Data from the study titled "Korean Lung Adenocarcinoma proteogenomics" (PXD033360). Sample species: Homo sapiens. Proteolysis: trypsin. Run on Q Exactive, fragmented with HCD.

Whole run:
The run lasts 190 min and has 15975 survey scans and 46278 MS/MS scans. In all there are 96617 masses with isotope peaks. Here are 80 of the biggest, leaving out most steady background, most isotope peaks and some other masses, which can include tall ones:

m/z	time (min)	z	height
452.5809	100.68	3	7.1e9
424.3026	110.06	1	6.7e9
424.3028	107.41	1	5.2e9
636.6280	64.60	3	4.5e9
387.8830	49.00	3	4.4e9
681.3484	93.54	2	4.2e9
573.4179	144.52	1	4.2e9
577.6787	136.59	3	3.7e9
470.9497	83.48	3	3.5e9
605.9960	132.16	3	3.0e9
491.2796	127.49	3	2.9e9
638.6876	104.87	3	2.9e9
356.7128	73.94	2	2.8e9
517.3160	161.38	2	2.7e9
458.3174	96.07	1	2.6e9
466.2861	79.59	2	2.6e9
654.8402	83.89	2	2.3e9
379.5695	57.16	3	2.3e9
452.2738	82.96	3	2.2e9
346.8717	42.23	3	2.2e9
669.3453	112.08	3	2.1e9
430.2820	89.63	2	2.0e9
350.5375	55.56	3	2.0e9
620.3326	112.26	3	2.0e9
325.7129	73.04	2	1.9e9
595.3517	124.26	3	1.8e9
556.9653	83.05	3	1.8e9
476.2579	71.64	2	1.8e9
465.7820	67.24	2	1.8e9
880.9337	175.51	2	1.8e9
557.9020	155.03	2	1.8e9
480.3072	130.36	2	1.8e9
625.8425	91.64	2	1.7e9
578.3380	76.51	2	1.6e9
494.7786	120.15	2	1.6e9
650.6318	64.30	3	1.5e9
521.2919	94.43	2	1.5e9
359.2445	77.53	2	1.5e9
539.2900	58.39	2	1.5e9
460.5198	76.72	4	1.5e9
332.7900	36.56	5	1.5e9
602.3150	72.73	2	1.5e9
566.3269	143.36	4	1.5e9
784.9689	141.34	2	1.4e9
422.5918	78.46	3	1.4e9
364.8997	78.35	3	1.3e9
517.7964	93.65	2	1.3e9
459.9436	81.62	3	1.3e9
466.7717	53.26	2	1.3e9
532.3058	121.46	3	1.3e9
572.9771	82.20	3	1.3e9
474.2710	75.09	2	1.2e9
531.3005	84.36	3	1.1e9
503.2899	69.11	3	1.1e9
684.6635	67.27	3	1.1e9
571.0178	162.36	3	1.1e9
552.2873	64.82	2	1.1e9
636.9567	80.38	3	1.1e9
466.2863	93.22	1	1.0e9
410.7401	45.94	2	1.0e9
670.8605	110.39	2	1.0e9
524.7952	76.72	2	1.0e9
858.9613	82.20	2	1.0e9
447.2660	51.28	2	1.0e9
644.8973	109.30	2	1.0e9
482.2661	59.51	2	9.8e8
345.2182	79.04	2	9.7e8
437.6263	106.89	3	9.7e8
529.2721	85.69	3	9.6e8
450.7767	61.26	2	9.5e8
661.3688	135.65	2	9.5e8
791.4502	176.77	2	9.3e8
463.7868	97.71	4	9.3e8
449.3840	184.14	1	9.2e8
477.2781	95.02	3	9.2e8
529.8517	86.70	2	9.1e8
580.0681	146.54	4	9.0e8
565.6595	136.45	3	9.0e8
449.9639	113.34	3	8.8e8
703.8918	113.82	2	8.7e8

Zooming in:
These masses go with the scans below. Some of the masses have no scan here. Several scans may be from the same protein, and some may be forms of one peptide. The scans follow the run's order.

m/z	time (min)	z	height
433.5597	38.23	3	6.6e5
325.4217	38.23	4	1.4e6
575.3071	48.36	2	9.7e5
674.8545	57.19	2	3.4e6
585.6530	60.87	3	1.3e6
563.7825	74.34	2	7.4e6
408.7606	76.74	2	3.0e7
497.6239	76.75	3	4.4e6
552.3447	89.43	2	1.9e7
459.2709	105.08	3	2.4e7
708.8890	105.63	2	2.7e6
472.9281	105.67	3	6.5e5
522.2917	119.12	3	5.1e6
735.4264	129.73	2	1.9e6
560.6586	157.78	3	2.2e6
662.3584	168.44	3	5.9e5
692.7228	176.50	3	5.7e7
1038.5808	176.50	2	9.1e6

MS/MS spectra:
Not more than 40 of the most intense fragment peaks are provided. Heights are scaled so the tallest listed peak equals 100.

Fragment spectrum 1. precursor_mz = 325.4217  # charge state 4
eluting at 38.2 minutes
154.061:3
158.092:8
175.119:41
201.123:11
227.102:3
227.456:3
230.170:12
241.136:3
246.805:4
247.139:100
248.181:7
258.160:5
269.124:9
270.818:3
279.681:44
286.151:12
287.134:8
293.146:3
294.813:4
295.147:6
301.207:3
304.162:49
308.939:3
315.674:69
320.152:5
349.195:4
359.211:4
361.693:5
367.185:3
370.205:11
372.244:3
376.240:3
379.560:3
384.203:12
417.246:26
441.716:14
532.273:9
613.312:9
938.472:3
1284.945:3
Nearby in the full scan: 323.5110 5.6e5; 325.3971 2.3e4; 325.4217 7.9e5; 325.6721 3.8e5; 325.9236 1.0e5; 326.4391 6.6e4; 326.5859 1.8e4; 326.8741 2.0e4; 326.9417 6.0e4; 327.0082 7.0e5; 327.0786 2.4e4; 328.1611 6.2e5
Candidate peptides:
  [+229.1629]-ERDHDLER (high, 99%)
Marked peaks: y1-NH3 = 158.092; y1 = 175.119; tag ion = 230.170; b2++ = 258.160; y2-H2O = 286.151; y2-NH3 = 287.134; b5+++ = 294.813; y2 = 304.162; b3++ = 315.674; b1 = 359.211; b4++ = 384.203; y3 = 417.246; b5++ = 441.716; y4 = 532.273; b3-NH3 = 613.312

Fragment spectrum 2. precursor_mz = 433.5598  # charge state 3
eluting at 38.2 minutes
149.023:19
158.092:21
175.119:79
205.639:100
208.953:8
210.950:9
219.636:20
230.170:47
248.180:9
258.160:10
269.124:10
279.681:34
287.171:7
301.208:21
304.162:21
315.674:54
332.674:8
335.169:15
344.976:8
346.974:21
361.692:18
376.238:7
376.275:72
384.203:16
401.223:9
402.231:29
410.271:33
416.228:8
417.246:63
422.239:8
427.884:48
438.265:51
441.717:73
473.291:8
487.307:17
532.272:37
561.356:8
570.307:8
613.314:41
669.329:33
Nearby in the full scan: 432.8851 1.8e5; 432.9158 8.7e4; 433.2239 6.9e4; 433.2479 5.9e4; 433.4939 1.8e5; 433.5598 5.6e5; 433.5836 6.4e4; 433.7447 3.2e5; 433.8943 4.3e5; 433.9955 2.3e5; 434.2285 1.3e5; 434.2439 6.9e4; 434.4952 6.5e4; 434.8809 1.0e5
The same neutral mass as scan 1, at another charge and at about the same time. The peaks in common include scan 1's b2++, b3++, b4++, b5++, y1, y2, y3 and y4.
Candidate peptides:
  [+229.1629]-ERDHDLER (high, 99%)
Marked peaks: y1-NH3 = 158.092; y1 = 175.119; tag ion = 230.170; b2++ = 258.160; y2 = 304.162; b3++ = 315.674; y5++ = 335.169; b4++ = 384.203; y3 = 417.246; precursor-NH3+++ = 427.884; b5++ = 441.717; y4 = 532.272; b3-NH3 = 613.314; y5 = 669.329

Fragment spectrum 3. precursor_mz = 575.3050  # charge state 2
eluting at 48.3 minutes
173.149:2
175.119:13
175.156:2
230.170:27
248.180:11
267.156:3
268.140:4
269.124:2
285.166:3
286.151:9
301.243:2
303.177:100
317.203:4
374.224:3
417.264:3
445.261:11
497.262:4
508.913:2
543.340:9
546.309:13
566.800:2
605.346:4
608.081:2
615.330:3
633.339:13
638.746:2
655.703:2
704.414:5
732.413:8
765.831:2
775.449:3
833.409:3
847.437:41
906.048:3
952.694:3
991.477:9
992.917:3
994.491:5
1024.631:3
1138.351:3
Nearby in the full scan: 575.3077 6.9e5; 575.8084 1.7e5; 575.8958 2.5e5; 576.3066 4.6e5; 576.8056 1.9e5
Candidate peptides:
  [+229.1629]-SGATSVDQR (high, 99%)
Marked peaks: y1 = 175.119; tag ion = 230.170; y2-H2O = 285.166; y2-NH3 = 286.151; y2 = 303.177; b1 = 317.203; b2 = 374.224; a3 = 417.264; b3 = 445.261; b4 = 546.309; a5 = 605.346; b5-H2O = 615.330; b5 = 633.339; a6 = 704.414; b6 = 732.413; y8 = 833.409; b7 = 847.437

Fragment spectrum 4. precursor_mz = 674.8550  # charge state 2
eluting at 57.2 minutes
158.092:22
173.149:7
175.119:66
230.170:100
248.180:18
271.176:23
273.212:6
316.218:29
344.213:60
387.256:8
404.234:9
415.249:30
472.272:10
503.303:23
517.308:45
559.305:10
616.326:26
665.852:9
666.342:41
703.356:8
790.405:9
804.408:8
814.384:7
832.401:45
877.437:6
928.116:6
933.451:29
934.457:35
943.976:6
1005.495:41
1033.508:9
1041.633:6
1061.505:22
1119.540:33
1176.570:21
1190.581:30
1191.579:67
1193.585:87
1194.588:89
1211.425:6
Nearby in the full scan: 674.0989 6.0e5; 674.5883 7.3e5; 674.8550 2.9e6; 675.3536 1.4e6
Candidate peptides:
  [+229.1629]-NAGSGSETQLR (high, 99%)
Marked peaks: y1-NH3 = 158.092; y1 = 175.119; tag ion = 230.170; y2-NH3 = 271.176; a1 = 316.218; b1 = 344.213; a2 = 387.256; b2 = 415.249; b3 = 472.272; y4 = 517.308; b4 = 559.305; b5 = 616.326; precursor-H2O++ = 665.852; precursor-NH3++ = 666.342; b6 = 703.356; y7 = 790.405; a7 = 804.408; b7-H2O = 814.384; b7 = 832.401; y8 = 877.437; b8 = 933.451; y9 = 934.457; y10 = 1005.495; a9 = 1033.508; b9 = 1061.505

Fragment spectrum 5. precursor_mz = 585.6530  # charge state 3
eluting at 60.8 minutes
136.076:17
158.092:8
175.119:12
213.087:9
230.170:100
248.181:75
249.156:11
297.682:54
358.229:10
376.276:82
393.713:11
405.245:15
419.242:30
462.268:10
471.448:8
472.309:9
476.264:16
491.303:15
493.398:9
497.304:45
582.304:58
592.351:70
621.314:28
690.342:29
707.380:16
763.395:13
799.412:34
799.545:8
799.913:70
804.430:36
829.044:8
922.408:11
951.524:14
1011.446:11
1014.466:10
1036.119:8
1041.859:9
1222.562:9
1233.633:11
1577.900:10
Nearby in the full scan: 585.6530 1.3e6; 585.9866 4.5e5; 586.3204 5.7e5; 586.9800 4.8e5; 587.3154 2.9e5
Candidate peptides:
  [+229.1629]-QRPPENPDTDK[+229.1629] (high, 99%)
Marked peaks: PD internal = 213.087; tag ion = 230.170; b2-NH3++ = 249.156; b3-NH3++ = 297.682; b1 = 358.229; y1 = 376.276; y5-H2O++ = 393.713; b5++ = 419.242; b6++ = 476.264; y2 = 491.303; b2-NH3 = 497.304; b8++ = 582.304; y3 = 592.351; y9++ = 621.314; b10++ = 690.342; y4 = 707.380; y5 = 804.430; b6 = 951.524

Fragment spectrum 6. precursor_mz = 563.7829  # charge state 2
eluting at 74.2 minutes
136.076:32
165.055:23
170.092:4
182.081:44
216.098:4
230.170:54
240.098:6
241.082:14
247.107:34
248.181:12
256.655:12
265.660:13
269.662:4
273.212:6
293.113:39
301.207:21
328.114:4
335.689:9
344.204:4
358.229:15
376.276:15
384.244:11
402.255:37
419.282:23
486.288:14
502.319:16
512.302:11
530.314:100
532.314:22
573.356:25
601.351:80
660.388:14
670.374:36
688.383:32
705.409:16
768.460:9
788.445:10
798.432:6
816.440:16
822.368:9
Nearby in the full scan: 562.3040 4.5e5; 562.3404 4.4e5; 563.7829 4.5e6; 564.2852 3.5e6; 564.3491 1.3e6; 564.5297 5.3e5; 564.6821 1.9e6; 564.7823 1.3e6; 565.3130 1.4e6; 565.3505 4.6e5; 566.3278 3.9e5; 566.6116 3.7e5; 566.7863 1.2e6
Candidate peptides:
  [+229.1629]-ATQASQEY (high, 99%)
Marked peaks: Imm-Y = 136.076; y1 = 182.081; SQ internal = 216.098; tag ion = 230.170; a1 = 273.212; y2-H2O = 293.113; b1 = 301.207; b2-H2O = 384.244; b2 = 402.255; a3 = 502.319; b3-H2O = 512.302; b3 = 530.314; a4 = 573.356; b4 = 601.351; a5 = 660.388; b5-H2O = 670.374; b5 = 688.383; a6 = 788.445; b6-H2O = 798.432; b6 = 816.440

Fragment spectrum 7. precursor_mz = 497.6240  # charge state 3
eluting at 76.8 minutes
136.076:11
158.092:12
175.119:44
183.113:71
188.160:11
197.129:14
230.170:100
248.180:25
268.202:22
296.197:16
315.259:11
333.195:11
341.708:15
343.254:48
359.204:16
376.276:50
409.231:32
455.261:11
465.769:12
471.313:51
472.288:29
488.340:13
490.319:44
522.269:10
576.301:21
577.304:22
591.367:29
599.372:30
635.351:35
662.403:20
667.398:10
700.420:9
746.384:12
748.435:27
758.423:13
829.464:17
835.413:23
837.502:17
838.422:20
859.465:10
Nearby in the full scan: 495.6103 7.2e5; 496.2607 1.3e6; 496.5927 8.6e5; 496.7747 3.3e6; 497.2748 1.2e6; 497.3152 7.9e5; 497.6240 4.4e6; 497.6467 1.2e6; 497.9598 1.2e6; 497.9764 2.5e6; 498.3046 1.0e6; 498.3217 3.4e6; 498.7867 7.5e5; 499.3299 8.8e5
Candidate peptides:
  [+229.1629]-IQQTEATNK[+229.1629] (high, 99%)
Marked peaks: tag ion = 230.170; a1 = 315.259; b1 = 343.254; y1 = 376.276; b2 = 471.313; y2 = 490.319; y3 = 591.367; b3 = 599.372; y4 = 662.403; b4 = 700.420; b5 = 829.464

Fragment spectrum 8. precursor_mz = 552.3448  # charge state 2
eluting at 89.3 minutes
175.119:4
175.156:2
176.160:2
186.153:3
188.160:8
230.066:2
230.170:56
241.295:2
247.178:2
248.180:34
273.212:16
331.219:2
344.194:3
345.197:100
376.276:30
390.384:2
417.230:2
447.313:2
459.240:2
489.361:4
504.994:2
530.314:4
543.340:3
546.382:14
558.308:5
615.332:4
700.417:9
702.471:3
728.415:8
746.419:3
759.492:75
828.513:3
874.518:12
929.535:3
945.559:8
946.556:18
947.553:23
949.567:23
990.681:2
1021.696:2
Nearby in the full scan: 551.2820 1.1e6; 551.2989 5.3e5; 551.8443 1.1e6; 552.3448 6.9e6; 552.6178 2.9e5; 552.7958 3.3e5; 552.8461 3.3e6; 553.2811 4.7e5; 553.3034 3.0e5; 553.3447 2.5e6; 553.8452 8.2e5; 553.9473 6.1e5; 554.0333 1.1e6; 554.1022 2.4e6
Candidate peptides:
  [+229.1629]-N[+0.9840]GGVGIK[+229.1629] (high, 99%)
Marked peaks: tag ion = 230.170; b1 = 345.197; y1 = 376.276; b3 = 459.240; y2 = 489.361; a4 = 530.314; precursor-H2O++ = 543.340; y3 = 546.382; b4 = 558.308; b5 = 615.332; a6 = 700.417; y5 = 702.471; b6 = 728.415; y6 = 759.492

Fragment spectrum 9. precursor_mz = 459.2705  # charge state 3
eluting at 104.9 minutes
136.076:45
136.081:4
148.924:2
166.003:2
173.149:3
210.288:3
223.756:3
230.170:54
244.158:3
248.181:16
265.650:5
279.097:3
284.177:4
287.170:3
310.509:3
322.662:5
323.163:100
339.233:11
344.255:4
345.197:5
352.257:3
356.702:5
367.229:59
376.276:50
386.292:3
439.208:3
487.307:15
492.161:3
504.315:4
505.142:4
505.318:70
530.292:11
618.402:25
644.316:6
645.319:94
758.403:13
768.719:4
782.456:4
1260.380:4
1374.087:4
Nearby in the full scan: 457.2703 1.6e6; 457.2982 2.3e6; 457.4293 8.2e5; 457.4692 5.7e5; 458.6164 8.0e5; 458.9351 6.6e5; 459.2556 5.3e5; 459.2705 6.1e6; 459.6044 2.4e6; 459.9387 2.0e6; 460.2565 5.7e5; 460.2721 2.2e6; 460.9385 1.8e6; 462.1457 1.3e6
Candidate peptides:
  [+229.1629]-HYDLLEK[+229.1629] (high, 99%)
Marked peaks: Imm-Y = 136.076; tag ion = 230.170; y2-H2O++ = 244.158; b2++ = 265.650; YD internal = 279.097; b3++ = 323.163; a1 = 339.233; b1 = 367.229; y1 = 376.276; y2-H2O = 487.307; y2 = 505.318; b2 = 530.292; y3 = 618.402; b3 = 645.319; b4 = 758.403

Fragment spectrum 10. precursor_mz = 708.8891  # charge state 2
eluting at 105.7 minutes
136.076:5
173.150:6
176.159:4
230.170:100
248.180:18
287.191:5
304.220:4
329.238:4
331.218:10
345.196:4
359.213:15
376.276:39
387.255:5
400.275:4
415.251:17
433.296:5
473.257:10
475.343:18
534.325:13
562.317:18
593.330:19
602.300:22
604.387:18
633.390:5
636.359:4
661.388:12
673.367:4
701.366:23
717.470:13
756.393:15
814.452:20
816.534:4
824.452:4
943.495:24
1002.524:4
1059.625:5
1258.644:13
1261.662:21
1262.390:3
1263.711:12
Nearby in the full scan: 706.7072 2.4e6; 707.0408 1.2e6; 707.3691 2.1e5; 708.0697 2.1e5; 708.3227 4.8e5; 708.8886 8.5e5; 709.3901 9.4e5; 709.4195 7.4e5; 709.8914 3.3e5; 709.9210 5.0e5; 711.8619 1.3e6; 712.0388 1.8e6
Candidate peptides:
  [+229.1629]-GQFVYC[+57.0215]GK[+229.1629] (high, 99%)
Marked peaks: Imm-Y = 136.076; tag ion = 230.170; b1 = 287.191; y1 = 376.276; a2 = 387.255; b2 = 415.251; y2 = 433.296; a3 = 534.325; b3 = 562.317; y3 = 593.330; a4 = 633.390; b4 = 661.388; y4 = 756.393; b5 = 824.452; y6 = 1002.524

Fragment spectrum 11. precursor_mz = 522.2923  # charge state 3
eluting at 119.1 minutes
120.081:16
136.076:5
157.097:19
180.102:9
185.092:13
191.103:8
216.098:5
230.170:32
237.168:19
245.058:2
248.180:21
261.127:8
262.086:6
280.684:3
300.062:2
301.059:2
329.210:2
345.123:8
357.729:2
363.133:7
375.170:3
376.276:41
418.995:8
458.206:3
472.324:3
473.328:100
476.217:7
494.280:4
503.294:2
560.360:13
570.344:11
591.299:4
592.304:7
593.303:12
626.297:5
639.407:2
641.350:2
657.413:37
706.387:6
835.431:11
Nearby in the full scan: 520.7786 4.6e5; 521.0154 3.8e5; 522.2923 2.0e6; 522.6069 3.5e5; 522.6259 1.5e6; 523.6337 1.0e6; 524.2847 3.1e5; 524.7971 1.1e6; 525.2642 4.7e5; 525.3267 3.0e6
Candidate peptides: none found

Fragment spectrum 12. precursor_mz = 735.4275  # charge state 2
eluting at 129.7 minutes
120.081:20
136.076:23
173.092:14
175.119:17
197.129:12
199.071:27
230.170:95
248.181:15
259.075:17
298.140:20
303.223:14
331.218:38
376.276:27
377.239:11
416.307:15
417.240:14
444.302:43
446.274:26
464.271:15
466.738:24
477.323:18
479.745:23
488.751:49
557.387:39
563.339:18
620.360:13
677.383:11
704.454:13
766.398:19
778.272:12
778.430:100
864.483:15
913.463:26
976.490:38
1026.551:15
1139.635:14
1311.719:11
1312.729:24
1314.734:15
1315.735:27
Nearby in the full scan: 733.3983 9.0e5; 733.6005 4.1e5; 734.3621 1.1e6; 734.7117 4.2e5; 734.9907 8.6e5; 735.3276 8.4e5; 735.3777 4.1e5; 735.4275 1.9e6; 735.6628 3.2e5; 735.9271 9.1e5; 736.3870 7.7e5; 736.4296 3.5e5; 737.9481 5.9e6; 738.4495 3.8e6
Candidate peptides:
  [+229.1629]-TIIFC[+57.0215]ETK[+229.1629] (high, 99%)
Marked peaks: Imm-F = 120.081; tag ion = 230.170; a1 = 303.223; b1 = 331.218; y1 = 376.276; a2 = 416.307; b2 = 444.302; y2 = 477.323; b3 = 557.387; b4 = 704.454; y4 = 766.398; b5 = 864.483; y5 = 913.463; y6 = 1026.551; y7 = 1139.635

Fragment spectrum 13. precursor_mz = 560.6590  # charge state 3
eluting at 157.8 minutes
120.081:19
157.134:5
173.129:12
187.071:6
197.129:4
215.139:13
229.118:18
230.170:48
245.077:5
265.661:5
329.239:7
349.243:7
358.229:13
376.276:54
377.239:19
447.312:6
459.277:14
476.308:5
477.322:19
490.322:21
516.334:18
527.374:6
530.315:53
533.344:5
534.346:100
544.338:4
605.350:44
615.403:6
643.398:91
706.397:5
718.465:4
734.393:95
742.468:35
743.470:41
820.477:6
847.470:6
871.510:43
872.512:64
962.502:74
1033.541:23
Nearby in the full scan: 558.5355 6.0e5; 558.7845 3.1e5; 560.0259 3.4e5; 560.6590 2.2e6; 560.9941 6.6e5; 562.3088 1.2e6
Candidate peptides:
  [+229.1629]-FIDELDAIGTK[+229.1629] (medium, 65%)
  [+229.1629]-FIDEIDAIGTK[+229.1629] (very low, 30%)
The sequence fits with Ile and with Leu.
Marked peaks, assuming the first: Imm-F = 120.081; DA internal = 187.071; ID internal = 229.118; tag ion = 230.170; DE internal = 245.077; a1 = 349.243; y1 = 376.276; b1 = 377.239; y2 = 477.322; b2 = 490.322; y3-H2O = 516.334; y3 = 534.346; b3 = 605.350; a4 = 706.397; y5 = 718.465; b4 = 734.393; b5 = 847.470; b6 = 962.502; b7 = 1033.541

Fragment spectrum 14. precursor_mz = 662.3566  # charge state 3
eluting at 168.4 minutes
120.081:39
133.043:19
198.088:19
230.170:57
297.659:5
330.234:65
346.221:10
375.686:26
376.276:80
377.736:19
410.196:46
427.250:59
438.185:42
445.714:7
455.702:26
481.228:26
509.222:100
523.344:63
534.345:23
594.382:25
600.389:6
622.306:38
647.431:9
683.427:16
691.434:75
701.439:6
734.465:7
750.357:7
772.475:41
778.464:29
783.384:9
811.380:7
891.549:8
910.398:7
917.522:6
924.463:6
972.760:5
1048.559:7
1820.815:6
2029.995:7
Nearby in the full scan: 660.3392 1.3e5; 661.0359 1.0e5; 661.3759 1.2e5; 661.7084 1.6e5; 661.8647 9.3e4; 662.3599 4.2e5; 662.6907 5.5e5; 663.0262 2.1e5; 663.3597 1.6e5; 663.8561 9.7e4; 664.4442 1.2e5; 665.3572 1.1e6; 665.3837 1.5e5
Candidate peptides:
  [+229.1629]-GC[+47.9847]ALQC[+57.0215]AILSPAFK[+229.1629] (fairly high, 90%)
Marked peaks: Imm-F = 120.081; Imm-C(cam) = 133.043; tag ion = 230.170; y4++ = 346.221; y1 = 376.276; b2 = 438.185; a3 = 481.228; b3 = 509.222; y2 = 523.344; y3 = 594.382; b4 = 622.306; y4 = 691.434; y5 = 778.464; y6 = 891.549; b6 = 910.398

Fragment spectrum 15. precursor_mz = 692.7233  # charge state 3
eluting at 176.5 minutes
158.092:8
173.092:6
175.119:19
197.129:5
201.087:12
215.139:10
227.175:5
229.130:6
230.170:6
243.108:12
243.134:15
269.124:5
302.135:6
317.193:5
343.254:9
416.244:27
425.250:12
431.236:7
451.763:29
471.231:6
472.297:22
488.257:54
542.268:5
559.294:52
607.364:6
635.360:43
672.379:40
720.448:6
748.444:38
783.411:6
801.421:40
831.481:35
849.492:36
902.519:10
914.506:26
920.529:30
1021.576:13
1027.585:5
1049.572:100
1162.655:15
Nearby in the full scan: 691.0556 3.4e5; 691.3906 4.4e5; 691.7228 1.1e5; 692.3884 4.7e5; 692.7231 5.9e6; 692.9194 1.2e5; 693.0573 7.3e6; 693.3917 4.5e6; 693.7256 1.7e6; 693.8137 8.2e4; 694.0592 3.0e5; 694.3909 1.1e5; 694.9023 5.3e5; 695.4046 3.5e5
Candidate peptides:
  [+229.1629]-LEYLTAEILELAGNAAR (high, 99%)
Marked peaks: y1-NH3 = 158.092; TA internal = 173.092; y1 = 175.119; LT-H2O internal = 197.129; AE internal = 201.087; LT internal = 215.139; IL internal = 227.175; y2-NH3 = 229.130; tag ion = 230.170; AGN internal = 243.108; EI internal = 243.134; TAE internal = 302.135; y3 = 317.193; b1 = 343.254; y4 = 431.236; y5-NH3 = 471.231; b2 = 472.297; y5 = 488.257; y6-NH3 = 542.268; y6 = 559.294; a3 = 607.364; b3 = 635.360; y7 = 672.379; a4 = 720.448; b4 = 748.444; y8-H2O = 783.411; y8 = 801.421; b5-H2O = 831.481; b5 = 849.492; b6-H2O = 902.519; y9 = 914.506; b6 = 920.529; a7 = 1021.576; y10 = 1027.585; b7 = 1049.572; b8 = 1162.655

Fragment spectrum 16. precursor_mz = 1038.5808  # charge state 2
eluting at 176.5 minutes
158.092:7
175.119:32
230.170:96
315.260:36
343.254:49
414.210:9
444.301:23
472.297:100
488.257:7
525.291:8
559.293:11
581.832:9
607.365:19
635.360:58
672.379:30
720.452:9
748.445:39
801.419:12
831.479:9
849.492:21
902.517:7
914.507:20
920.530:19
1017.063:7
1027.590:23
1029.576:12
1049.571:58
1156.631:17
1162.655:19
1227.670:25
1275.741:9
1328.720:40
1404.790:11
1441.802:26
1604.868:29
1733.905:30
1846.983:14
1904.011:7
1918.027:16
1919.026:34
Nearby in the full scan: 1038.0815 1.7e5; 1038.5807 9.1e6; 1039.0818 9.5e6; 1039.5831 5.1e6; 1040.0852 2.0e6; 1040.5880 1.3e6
The same neutral mass as scan 15, in a different charge state and at about the same time. Shared peaks include scan 15's b8, y1, y5, y6, y7, y8, y9 and y10.
Candidate peptides:
  [+229.1629]-LEYLTAEILELAGNAAR (high, 99%)
Marked peaks: y1-NH3 = 158.092; y1 = 175.119; tag ion = 230.170; a1 = 315.260; b1 = 343.254; y4-NH3 = 414.210; a2 = 444.301; b2 = 472.297; y5 = 488.257; y6 = 559.293; a3 = 607.365; b3 = 635.360; y7 = 672.379; a4 = 720.452; b4 = 748.445; y8 = 801.419; b5-H2O = 831.479; b5 = 849.492; b6-H2O = 902.517; y9 = 914.507; b6 = 920.530; y10 = 1027.590; precursor-H2O++ = 1029.576; b7 = 1049.571; y11 = 1156.631; b8 = 1162.655; y12 = 1227.670; b9 = 1275.741; y13 = 1328.720; b10 = 1404.790; y14 = 1441.802; y15 = 1604.868; y16 = 1733.905

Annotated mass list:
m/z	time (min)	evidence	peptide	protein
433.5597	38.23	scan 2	[+229.1629]-ERDHDLER	PDE4DIP (or a close relative)
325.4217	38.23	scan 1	[+229.1629]-ERDHDLER	PDE4DIP (or a close relative)
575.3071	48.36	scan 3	[+229.1629]-SGATSVDQR	DDX21
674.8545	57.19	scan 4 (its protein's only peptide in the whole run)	[+229.1629]-NAGSGSETQLR	NOM1 (rests on one peptide)
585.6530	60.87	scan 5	[+229.1629]-QRPPENPDTDK[+229.1629]	HSPH1
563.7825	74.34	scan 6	[+229.1629]-ATQASQEY	H2AX
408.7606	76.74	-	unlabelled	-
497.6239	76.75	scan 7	[+229.1629]-IQQTEATNK[+229.1629]	PDE4DIP (or a close relative)
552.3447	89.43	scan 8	[+229.1629]-N[+0.9840]GGVGIK[+229.1629]	HSPH1
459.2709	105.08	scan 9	[+229.1629]-HYDLLEK[+229.1629]	ACO2
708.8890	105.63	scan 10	[+229.1629]-GQFVYC[+57.0215]GK[+229.1629]	RPL8
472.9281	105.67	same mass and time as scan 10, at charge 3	[+229.1629]-GQFVYC[+57.0215]GK[+229.1629]	RPL8
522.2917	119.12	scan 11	unlabelled	-
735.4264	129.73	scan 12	[+229.1629]-TIIFC[+57.0215]ETK[+229.1629]	DDX21
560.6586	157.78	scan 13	[+229.1629]-FIDELDAIGTK[+229.1629] (I or L uncertain)	PSMC1 (or a close relative)
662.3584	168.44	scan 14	[+229.1629]-GC[+47.9847]ALQC[+57.0215]AILSPAFK[+229.1629]	HSPH1 (or a close relative)
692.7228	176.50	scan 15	[+229.1629]-LEYLTAEILELAGNAAR	H2AX (or a close relative)
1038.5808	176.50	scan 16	[+229.1629]-LEYLTAEILELAGNAAR	H2AX (or a close relative)

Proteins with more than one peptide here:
- Scans 1, 2 and 7: 2 peptides of Isoform 2 of Myomegalin (PDE4DIP, Q5VU43-2). These scans cover residues 411-419 and 678-685 of its 1132 residues. Each could also come from a close relative.
- Scans 3 and 12: 2 peptides of Nucleolar RNA helicase 2 (DDX21, Q9NR30). These scans cover residues 441-448 and 619-627 of its 783 residues.
- Scans 5, 8 and 14: 3 peptides of Heat shock protein 105 kDa (HSPH1, Q92598). These scans cover residues 96-102, 375-388 and 519-529 of its 858 residues. 1 of the peptides could also come from a close relative.
- Scans 6, 15 and 16: 2 peptides of Histone H2AX (H2AX, P16104). These scans cover residues 56-72 and 136-143 of its 143 residues. 1 of the peptides could also come from a close relative.